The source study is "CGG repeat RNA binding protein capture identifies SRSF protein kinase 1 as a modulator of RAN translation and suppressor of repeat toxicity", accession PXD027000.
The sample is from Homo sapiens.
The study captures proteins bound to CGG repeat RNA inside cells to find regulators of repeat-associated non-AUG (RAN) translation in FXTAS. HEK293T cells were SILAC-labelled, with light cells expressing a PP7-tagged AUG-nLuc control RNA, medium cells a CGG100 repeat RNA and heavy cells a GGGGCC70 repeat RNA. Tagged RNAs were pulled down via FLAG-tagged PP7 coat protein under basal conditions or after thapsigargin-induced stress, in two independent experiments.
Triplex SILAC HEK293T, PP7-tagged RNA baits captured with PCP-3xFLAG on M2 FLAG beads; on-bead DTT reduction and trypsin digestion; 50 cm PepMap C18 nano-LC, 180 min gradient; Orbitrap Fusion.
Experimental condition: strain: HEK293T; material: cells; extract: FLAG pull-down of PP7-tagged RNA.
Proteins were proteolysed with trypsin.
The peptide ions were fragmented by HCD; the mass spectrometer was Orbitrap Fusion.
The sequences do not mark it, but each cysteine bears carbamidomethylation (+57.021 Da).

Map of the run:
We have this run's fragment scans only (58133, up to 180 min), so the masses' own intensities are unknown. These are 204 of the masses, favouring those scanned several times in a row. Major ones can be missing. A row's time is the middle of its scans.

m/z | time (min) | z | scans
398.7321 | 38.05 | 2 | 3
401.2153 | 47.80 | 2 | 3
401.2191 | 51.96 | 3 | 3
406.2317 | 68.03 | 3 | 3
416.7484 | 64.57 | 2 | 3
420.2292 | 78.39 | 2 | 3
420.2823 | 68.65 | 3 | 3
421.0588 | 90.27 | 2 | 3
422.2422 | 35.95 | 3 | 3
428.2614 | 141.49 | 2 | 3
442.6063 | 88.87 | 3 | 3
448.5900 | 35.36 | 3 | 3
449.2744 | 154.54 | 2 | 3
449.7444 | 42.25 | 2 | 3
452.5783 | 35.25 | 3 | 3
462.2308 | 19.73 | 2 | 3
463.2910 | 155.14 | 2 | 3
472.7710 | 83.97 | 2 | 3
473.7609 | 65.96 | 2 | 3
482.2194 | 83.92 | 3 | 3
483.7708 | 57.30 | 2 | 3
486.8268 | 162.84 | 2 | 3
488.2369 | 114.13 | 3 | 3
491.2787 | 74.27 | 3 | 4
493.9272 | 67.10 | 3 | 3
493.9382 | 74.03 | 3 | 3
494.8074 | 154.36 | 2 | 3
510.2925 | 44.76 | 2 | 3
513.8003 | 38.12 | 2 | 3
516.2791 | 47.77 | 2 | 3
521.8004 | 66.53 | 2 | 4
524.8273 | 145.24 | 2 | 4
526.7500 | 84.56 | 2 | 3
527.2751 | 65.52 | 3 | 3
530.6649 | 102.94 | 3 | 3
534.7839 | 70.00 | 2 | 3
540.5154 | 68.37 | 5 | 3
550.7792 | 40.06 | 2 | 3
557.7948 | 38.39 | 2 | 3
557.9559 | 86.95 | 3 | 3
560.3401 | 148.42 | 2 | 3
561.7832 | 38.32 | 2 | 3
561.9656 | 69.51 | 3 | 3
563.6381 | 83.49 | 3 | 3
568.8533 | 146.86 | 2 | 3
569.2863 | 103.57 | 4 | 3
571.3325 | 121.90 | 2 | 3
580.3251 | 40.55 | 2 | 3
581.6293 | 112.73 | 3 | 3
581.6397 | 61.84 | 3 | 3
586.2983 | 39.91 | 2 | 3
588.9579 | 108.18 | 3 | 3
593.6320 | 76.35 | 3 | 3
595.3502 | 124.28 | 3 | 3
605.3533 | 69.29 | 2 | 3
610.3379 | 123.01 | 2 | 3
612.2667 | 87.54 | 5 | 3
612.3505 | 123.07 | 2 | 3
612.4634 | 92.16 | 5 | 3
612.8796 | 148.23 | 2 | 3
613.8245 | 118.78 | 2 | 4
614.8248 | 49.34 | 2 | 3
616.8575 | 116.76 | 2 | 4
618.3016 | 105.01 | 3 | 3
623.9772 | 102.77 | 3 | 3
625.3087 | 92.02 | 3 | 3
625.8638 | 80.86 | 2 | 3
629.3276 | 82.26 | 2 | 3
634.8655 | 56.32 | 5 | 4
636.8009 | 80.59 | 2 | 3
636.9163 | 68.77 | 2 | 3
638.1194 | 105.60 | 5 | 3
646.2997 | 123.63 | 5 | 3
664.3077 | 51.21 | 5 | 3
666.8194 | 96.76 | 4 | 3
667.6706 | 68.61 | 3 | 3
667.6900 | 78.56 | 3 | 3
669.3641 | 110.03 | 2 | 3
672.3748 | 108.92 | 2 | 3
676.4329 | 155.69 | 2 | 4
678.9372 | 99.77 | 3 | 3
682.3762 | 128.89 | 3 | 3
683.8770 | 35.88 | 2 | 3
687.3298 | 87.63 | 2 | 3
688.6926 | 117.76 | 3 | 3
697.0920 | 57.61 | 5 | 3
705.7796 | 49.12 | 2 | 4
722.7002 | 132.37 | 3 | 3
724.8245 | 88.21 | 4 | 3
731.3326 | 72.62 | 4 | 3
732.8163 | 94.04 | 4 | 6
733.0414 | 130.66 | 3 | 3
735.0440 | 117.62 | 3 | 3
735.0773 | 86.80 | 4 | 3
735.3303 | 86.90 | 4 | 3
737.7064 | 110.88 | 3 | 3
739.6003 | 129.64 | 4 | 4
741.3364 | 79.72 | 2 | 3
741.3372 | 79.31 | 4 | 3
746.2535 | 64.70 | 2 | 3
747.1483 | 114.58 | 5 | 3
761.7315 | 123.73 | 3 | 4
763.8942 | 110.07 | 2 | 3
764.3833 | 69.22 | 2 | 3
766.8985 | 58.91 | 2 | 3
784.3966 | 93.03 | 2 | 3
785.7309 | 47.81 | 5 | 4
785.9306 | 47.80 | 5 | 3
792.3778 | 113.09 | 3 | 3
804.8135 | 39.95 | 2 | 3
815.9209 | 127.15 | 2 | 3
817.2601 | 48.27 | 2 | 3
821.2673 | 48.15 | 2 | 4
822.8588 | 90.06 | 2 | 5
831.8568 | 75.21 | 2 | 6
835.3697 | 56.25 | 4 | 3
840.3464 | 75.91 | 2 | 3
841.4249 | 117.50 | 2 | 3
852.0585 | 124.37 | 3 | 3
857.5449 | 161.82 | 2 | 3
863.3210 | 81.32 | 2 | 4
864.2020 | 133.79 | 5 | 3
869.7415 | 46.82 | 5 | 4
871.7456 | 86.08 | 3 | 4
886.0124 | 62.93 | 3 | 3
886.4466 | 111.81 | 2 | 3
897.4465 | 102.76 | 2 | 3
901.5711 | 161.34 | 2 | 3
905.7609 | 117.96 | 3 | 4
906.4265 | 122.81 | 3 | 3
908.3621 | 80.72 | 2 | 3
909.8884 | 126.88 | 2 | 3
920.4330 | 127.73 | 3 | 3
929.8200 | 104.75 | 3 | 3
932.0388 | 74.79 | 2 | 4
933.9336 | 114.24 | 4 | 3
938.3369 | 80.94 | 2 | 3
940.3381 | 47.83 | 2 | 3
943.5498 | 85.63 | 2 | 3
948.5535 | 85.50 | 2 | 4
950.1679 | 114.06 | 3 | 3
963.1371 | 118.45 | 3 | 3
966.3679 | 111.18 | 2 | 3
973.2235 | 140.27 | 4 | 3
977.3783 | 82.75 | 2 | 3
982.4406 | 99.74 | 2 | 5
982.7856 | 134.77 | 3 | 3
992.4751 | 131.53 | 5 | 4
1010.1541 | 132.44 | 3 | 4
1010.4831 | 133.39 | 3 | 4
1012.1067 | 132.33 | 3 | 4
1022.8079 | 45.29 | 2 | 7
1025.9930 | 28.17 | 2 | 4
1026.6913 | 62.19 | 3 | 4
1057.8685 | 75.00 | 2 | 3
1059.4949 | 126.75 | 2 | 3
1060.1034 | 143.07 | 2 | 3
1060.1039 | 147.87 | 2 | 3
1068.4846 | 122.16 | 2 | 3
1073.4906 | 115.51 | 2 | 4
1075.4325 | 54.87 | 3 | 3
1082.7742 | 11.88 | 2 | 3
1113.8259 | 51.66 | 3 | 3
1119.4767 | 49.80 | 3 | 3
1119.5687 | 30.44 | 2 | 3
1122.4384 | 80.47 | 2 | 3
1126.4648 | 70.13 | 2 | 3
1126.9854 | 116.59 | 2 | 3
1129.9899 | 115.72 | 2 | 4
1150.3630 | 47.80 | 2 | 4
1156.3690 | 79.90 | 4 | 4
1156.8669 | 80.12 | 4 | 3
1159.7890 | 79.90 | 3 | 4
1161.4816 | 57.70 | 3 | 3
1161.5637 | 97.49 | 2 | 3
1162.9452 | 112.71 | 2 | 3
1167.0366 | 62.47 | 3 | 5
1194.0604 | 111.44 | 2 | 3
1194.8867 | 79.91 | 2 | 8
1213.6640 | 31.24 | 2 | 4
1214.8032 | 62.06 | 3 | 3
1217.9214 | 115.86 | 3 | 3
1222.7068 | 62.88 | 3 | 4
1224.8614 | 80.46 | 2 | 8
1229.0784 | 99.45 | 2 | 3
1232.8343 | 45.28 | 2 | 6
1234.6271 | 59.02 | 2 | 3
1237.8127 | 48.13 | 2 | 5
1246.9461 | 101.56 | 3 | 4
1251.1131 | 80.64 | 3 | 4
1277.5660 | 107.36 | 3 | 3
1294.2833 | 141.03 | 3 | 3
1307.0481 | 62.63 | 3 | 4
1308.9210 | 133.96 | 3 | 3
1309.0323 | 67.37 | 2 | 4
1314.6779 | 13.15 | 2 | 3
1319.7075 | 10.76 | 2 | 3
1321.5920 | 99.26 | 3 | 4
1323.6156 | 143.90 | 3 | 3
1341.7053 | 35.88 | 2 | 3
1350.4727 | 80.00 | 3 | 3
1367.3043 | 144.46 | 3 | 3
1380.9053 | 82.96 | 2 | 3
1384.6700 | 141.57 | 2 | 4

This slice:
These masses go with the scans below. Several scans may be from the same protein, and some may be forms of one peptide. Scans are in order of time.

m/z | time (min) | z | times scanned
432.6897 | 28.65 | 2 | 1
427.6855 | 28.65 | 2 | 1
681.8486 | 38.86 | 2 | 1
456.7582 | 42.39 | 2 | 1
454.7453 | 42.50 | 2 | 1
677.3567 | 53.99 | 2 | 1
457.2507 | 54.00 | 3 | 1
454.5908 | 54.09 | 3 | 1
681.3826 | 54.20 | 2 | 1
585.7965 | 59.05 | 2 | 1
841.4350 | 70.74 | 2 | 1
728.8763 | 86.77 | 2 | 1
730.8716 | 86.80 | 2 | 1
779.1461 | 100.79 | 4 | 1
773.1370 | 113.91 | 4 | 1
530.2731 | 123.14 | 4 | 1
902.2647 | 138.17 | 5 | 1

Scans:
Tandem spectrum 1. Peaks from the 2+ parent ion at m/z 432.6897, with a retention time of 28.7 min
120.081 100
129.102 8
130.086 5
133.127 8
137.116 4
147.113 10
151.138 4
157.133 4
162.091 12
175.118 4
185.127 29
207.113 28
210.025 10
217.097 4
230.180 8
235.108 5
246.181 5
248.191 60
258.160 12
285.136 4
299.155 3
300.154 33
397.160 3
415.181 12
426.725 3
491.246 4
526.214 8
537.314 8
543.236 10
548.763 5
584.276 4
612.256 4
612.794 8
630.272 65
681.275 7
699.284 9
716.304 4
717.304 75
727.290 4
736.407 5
Assignments:
120.081  immonium F
185.127  y1
207.113  a2
217.097  b2-H2O
235.108  b2
300.154  y2
415.181  y3
526.214  y4-NH3
543.236  y4
612.256  y5-H2O
630.272  y5
717.304  y6
Matches:
* FSSQDDR(+10.01) | secure
From: Arginine/serine-rich protein PNISR (PNISR, Q8TF01)

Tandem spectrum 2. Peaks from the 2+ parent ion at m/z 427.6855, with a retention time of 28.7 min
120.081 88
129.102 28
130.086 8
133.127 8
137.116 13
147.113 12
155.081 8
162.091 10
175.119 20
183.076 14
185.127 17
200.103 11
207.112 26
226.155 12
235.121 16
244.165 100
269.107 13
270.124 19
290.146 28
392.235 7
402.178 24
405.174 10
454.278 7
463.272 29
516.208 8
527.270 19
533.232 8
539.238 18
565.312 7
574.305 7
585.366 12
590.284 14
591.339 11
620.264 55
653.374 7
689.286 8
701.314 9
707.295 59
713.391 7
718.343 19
Relative to scan 1, this peptide measures about 10.01 Da lighter. Moved by the same mass: scan 1's y1 to 175.119, y2 to 290.146, y3 to 405.174, y4 to 533.232, y5 to 620.264.
Assignments:
120.081  immonium F
175.119  y1
207.112  a2
290.146  y2
405.174  y3
516.208  y4-NH3
533.232  y4
620.264  y5
689.286  y6-H2O
707.295  y6
Matches:
* FSSQDDR | secure
From: Arginine/serine-rich protein PNISR (PNISR, Q8TF01)

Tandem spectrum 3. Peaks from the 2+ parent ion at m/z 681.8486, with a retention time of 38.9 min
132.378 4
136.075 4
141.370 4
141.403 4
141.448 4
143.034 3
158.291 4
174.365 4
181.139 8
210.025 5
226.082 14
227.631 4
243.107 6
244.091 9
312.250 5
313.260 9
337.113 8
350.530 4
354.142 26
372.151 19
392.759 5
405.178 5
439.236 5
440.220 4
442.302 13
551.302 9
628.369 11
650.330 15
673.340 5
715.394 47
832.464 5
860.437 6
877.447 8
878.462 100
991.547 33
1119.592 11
Assignments:
136.075  immonium Y
181.139  y1
226.082  b2-H2O
243.107  int NQ
244.091  b2
313.260  y2
354.142  b3-H2O
372.151  b3
442.302  y3
551.302  y9-H2O^2
628.369  y5
673.340  precursor-NH3^2
715.394  y6
878.462  y7
991.547  y8
Matches:
* ENQIYSADEK(+4.03)R(+6.02) | secure
From: NF-kappa-B-activating protein (NKAP, Q8N5F7) (or a close relative)

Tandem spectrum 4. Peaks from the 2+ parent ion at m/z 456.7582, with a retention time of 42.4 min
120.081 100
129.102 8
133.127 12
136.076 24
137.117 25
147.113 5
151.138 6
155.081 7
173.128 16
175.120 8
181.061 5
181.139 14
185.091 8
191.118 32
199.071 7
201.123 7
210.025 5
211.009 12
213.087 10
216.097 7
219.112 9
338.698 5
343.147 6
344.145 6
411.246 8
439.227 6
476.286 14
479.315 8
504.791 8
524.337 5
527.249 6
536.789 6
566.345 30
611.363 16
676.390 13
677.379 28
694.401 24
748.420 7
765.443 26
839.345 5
Assignments:
120.081  immonium F
133.127  y1-H2O
151.138  y1
191.118  a2
216.097  int QS
219.112  b2
338.698  y6-H2O^2
479.315  y4
566.345  y5
676.390  y6-H2O
677.379  y6-NH3
694.401  y6
748.420  y7-NH3
765.443  y7
Matches:
* FAQSTNLK(+4.03) | secure
From: Transcriptional repressor protein YY1 (YY1, P25490) (or a close relative)

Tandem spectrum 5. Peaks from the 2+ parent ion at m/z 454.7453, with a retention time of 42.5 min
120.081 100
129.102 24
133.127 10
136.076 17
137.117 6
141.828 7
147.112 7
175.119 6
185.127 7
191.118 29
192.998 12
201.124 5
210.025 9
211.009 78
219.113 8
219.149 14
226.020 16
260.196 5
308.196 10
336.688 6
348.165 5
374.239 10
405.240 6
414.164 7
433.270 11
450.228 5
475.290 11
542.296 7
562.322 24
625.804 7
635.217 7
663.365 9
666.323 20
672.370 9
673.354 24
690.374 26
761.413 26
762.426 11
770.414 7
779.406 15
Relative to scan 4, the neutral mass is about 4.03 Da lighter. Recurring here: that scan's b2. Shifted by that mass: that scan's y1 to 147.112, y4 to 475.290, y5 to 562.322, y6 to 690.374, y7 to 761.413.
Assignments:
120.081  immonium F
129.102  y1-H2O
147.112  y1
191.118  a2
219.113  b2
260.196  y2
336.688  y6-H2O^2
374.239  y3
475.290  y4
562.322  y5
672.370  y6-H2O
673.354  y6-NH3
690.374  y6
761.413  y7
Matches:
* FAQSTNLK | secure
From: Transcriptional repressor protein YY1 (YY1, P25490) (or a close relative)

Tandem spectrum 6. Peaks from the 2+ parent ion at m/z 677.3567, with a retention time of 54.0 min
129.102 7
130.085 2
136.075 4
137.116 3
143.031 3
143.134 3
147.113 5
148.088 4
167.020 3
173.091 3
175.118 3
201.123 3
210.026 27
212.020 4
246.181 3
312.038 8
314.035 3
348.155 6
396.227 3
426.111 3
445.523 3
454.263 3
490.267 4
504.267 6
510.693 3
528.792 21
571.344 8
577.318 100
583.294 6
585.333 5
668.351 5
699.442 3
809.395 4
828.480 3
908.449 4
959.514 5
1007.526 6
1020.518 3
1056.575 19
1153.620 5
Assignments:
129.102  y1-H2O
130.085  y1-NH3
147.113  y1
173.091  a2
246.181  y2
454.263  int KPEV
528.792  y9^2
571.344  y5
577.318  y10^2
583.294  int PPMEK
668.351  precursor-H2O^2
699.442  y6
828.480  y7
959.514  y8
1056.575  y9
1153.620  y10
Matches:
* EAPPMEKPEVVK | secure
From: Small ribosomal subunit protein uS19 (RPS15, P62841)

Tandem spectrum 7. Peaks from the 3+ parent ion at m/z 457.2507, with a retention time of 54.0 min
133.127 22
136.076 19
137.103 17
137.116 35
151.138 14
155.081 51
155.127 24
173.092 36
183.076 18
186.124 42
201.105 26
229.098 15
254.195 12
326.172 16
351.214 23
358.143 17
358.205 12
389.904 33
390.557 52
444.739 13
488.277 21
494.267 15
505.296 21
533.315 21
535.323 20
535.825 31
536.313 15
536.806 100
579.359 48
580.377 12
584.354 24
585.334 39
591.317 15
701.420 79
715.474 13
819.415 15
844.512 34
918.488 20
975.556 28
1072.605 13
Compared with scan 6, the neutral mass is about 16.03 Da heavier. Shifted by that mass, divided by the ion's charge: scan 6's y6 to 715.474, y7 to 844.512, y8 to 975.556, y9 to 1072.605, y9^2 to 536.806.
Assignments:
137.116  y1-H2O
155.127  y1
173.092  a2
183.076  b2-H2O
254.195  y2
326.172  int PEV
358.143  int PME
358.205  y9^3
390.557  y10^3
488.277  y8^2
536.806  y9^2
579.359  y5
585.334  y10^2
715.474  y6
844.512  y7
975.556  y8
1072.605  y9
Matches:
* EAPPMEK(+8.01)PEVVK(+8.01) | secure
From: Small ribosomal subunit protein uS19 (RPS15, P62841)

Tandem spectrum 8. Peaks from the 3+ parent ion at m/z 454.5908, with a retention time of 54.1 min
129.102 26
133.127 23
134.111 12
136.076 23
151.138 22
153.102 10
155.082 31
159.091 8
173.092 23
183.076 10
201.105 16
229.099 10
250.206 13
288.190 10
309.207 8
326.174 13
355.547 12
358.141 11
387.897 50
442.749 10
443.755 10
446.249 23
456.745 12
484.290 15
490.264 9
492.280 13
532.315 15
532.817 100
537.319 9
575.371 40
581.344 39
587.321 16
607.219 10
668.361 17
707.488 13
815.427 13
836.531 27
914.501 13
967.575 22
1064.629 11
Against scan 6, the neutral mass is about 8.05 Da heavier. Moved by the same mass, divided by the ion's charge: that scan's y6 to 707.488, y7 to 836.531, y8 to 967.575, y9 to 1064.629, y9^2 to 532.817.
Assignments:
133.127  y1-H2O
134.111  y1-NH3
151.138  y1
173.092  a2
183.076  b2-H2O
201.105  int PM-CO
229.099  int PM
250.206  y2
288.190  y5^2
326.174  int PEV
355.547  y9^3
358.141  int PME
387.897  y10^3
484.290  y8^2
490.264  int PMEK(+4.03)
532.817  y9^2
575.371  y5
581.344  y10^2
707.488  y6
836.531  y7
967.575  y8
1064.629  y9
Matches:
* EAPPMEK(+4.03)PEVVK(+4.03) | secure
From: Small ribosomal subunit protein uS19 (RPS15, P62841)

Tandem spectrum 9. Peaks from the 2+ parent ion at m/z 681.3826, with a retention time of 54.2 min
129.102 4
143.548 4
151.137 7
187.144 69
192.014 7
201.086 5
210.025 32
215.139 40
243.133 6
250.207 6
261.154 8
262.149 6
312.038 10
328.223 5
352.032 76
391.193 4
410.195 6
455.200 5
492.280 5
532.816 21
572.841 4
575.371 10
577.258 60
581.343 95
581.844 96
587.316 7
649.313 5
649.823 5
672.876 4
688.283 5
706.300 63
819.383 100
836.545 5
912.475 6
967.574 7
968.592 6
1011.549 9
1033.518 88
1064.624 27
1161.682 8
Same neutral mass as scan 8, at another charge and at about the same time. The peaks in common include that scan's y1, y2, y5, y8, y9, y9^2 and y10^2.
Assignments:
151.137  y1
201.086  b2
250.207  y2
532.816  y9^2
575.371  y5
581.343  y10^2
581.844  y10^2 isotope
587.316  int PPMEK(+4.03)
672.876  precursor-NH3^2
967.574  y8
1064.624  y9
1161.682  y10
Matches:
* EAPPMEK(+4.03)PEVVK(+4.03) | secure
From: Small ribosomal subunit protein uS19 (RPS15, P62841)

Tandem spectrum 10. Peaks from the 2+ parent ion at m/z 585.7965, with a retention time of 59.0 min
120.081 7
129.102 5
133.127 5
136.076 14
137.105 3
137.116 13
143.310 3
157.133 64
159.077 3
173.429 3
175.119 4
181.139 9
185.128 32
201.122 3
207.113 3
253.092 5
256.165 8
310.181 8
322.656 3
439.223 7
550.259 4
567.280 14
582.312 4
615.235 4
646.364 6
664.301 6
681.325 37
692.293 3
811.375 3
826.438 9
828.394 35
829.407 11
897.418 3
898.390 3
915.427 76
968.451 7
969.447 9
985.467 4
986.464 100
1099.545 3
Assignments:
120.081  immonium F
157.133  a2
159.077  int AS
181.139  y1
185.128  b2
256.165  b3
310.181  y2
439.223  y3
550.259  y4-NH3
567.280  y4
664.301  y5-NH3
681.325  y5
828.394  y6
897.418  y7-H2O
915.427  y7
968.451  y8-H2O
986.464  y8
1099.545  y9
Matches:
* ALASFNQEER(+6.02) | secure
From: NF-kappa-B-activating protein (NKAP, Q8N5F7) (or a close relative)

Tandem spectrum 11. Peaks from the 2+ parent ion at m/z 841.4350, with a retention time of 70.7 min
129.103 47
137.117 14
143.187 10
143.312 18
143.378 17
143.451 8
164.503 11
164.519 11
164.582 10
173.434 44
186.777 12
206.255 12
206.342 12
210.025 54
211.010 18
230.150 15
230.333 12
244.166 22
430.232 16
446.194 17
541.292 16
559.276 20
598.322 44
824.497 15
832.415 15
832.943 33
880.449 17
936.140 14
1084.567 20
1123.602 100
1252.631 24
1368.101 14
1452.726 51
Assignments:
129.103  y1-H2O
230.150  b2
244.166  y2
430.232  b4
541.292  y5
559.276  b5
598.322  y6
824.497  y8
1084.567  b10
1123.602  y11
1252.631  y12
1452.726  y14
Matches:
* TKAEEPSDLIGPEAPK | probable
From: NF-kappa-B-activating protein (NKAP, Q8N5F7)

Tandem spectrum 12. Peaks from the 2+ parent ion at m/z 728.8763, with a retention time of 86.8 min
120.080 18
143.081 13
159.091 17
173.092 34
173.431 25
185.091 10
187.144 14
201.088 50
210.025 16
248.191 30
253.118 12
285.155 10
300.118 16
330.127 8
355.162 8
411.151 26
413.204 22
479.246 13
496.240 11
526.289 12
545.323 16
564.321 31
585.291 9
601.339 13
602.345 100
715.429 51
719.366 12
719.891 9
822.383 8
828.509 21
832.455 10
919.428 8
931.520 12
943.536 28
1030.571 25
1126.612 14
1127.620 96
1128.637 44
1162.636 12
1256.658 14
Assignments:
173.092  a2
185.091  int PS
201.088  b2
248.191  y2
300.118  int PSD
330.127  b3
355.162  int GPEA
413.204  int PSDL
526.289  int PSDLI
545.323  y5
564.321  y11^2
602.345  y6
715.429  y7
828.509  y8
943.536  y9
1030.571  y10
1127.620  y11
1256.658  y12
Matches:
* AEEPSDLIGPEAPK(+4.03) | secure
From: NF-kappa-B-activating protein (NKAP, Q8N5F7)

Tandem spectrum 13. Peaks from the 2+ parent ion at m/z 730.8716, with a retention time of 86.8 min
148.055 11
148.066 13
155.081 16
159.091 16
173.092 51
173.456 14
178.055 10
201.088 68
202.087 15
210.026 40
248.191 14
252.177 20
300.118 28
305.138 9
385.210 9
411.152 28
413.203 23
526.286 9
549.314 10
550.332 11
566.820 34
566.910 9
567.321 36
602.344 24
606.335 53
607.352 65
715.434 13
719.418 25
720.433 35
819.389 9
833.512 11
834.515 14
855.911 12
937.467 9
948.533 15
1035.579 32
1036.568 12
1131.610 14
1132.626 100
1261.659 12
Relative to scan 12, the neutral mass is about 3.99 Da heavier. The peaks in common include that scan's b2. Moved by the same mass: that scan's y2 to 252.177, y5 to 549.314, y6 to 606.335, y7 to 719.418, y11 to 1131.610.
Assignments:
173.092  a2
201.088  b2
252.177  y2
300.118  int PSD
413.203  int PSDL
526.286  int PSDLI
549.314  y5
606.335  y6
719.418  y7
1131.610  y11
Matches:
* AEEPSDLIGPEAPK(+8.01) | probable
From: NF-kappa-B-activating protein (NKAP, Q8N5F7)

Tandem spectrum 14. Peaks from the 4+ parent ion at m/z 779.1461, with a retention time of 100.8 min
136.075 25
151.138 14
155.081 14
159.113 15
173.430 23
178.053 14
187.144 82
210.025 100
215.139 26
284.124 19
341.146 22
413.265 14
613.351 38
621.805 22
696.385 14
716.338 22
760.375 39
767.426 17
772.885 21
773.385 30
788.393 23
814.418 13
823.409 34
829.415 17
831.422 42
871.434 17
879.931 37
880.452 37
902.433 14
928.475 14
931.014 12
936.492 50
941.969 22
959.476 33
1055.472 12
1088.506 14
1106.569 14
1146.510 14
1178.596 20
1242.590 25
Assignments:
136.075  immonium Y
151.138  y1
155.081  int PG
187.144  a2
215.139  b2
284.124  int PGE
341.146  int PGEG
413.265  y3
613.351  y5
621.805  y12^2
696.385  y6-CH4SO
760.375  y6
767.426  y7-CH4SO
814.418  b15-H2O^2
823.409  b15^2
831.422  y7
871.434  b16-NH3^2
936.492  b17^2
959.476  y9
1088.506  y10
1106.569  b21^2
1178.596  y12-CH4SO
1242.590  y12
Matches:
* TLTSQDDK(+4.03)PLNYGHALLPGEGAAM(+15.99)AEYVK(+4.03) | probable
From: NF-kappa-B-activating protein (NKAP, Q8N5F7)

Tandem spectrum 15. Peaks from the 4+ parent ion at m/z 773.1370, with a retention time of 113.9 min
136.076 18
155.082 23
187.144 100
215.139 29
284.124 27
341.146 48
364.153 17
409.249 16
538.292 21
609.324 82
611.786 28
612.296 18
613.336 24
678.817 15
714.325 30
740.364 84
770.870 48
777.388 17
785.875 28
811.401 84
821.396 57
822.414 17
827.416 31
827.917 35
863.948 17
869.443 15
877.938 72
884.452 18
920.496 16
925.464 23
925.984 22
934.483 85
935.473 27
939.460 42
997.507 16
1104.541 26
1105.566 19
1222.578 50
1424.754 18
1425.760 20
Assignments:
136.076  immonium Y
155.082  int PG
187.144  a2
215.139  b2
284.124  int PGE
341.146  int PGEG
409.249  y3
538.292  y4
609.324  y5
611.786  y12^2
740.364  y6
785.875  b14^2
811.401  y7
821.396  b15^2
877.938  b16^2
934.483  b17^2
939.460  y9
1104.541  b21^2
1222.578  y12
Matches:
* TLTSQDDKPLNYGHALLPGEGAAMAEYVK | probable
From: NF-kappa-B-activating protein (NKAP, Q8N5F7)

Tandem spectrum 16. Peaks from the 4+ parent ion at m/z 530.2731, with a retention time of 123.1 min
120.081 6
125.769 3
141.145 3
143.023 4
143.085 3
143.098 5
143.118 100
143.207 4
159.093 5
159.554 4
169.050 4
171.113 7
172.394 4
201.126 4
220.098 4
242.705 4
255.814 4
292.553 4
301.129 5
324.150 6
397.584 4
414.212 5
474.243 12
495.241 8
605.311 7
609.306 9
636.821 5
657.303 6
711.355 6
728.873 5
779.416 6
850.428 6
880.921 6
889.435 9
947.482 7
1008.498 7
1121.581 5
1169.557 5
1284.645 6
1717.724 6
Assignments:
143.118  a2
159.093  immonium W
171.113  b2
324.150  int WH
609.306  y4
711.355  y11^2
779.416  y6
880.921  y14-NH3^2
889.435  y14^2
1008.498  y8
1121.581  y9
1284.645  y10
Matches:
* GIGIENIHYLNDGLWHMK(+8.01) | probable
From: Malignant T-cell-amplified sequence 1 (MCTS1, Q9ULC4) (or a close relative)

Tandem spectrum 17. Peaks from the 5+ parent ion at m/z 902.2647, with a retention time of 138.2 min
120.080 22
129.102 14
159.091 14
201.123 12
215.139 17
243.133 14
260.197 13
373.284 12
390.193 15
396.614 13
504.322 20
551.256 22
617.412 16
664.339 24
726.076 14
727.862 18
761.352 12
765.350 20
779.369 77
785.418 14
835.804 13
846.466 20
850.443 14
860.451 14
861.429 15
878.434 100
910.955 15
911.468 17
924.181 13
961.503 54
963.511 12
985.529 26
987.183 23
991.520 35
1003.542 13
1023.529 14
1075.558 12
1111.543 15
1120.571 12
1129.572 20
Assignments:
120.080  immonium F
215.139  int IT
243.133  int LE
390.193  b7^2
551.256  b5
664.339  b6
761.352  b7-H2O
779.369  b7
850.443  a8
878.434  b8
987.183  y26^3
991.520  b9
1120.571  b10
Matches:
* LGEHNIDVLEGNEQFINAAK(+8.01)IITHPNFNGNTLDNDIM(+15.99)LIK(+8.01) | uncertain
From: Trypsin (P00761, Sus scrofa), a common contaminant, if the peptide is right

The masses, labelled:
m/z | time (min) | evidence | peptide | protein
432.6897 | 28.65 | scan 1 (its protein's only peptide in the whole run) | FSSQDDR(+10.01) | PNISR (rests on one peptide)
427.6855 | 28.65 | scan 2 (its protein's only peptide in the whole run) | FSSQDDR | PNISR (rests on one peptide)
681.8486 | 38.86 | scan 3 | ENQIYSADEK(+4.03)R(+6.02) | NKAP (or a close relative)
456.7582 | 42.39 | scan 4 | FAQSTNLK(+4.03) | YY1 (or a close relative)
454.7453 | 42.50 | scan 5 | FAQSTNLK | YY1 (or a close relative)
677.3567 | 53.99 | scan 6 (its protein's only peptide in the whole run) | EAPPMEKPEVVK | RPS15 (rests on one peptide)
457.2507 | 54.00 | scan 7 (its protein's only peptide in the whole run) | EAPPMEK(+8.01)PEVVK(+8.01) | RPS15 (rests on one peptide)
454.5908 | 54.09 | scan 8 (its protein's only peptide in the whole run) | EAPPMEK(+4.03)PEVVK(+4.03) | RPS15 (rests on one peptide)
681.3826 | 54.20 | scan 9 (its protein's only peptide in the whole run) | EAPPMEK(+4.03)PEVVK(+4.03) | RPS15 (rests on one peptide)
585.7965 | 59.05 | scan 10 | ALASFNQEER(+6.02) | NKAP (or a close relative)
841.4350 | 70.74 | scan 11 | TKAEEPSDLIGPEAPK | NKAP
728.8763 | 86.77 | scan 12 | AEEPSDLIGPEAPK(+4.03) | NKAP
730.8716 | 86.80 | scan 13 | AEEPSDLIGPEAPK(+8.01) | NKAP
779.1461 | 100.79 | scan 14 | TLTSQDDK(+4.03)PLNYGHALLPGEGAAM(+15.99)AEYVK(+4.03) | NKAP
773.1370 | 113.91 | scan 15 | TLTSQDDKPLNYGHALLPGEGAAMAEYVK | NKAP
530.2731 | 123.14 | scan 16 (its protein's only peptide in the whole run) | GIGIENIHYLNDGLWHMK(+8.01) | MCTS1 (or a close relative) (rests on one peptide)
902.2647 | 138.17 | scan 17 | LGEHNIDVLEGNEQFINAAK(+8.01)IITHPNFNGNTLDNDIM(+15.99)LIK(+8.01) (uncertain) | Trypsin (P00761) of Sus scrofa, a contaminant, if the peptide is right

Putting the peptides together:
- Scans 3, 10, 11, 12, 13, 14 and 15: 5 peptides of NF-kappa-B-activating protein (NKAP, Q8N5F7). These scans cover residues 282-326 and 370-390 of its 415 residues. 2 of the peptides could also come from a close relative.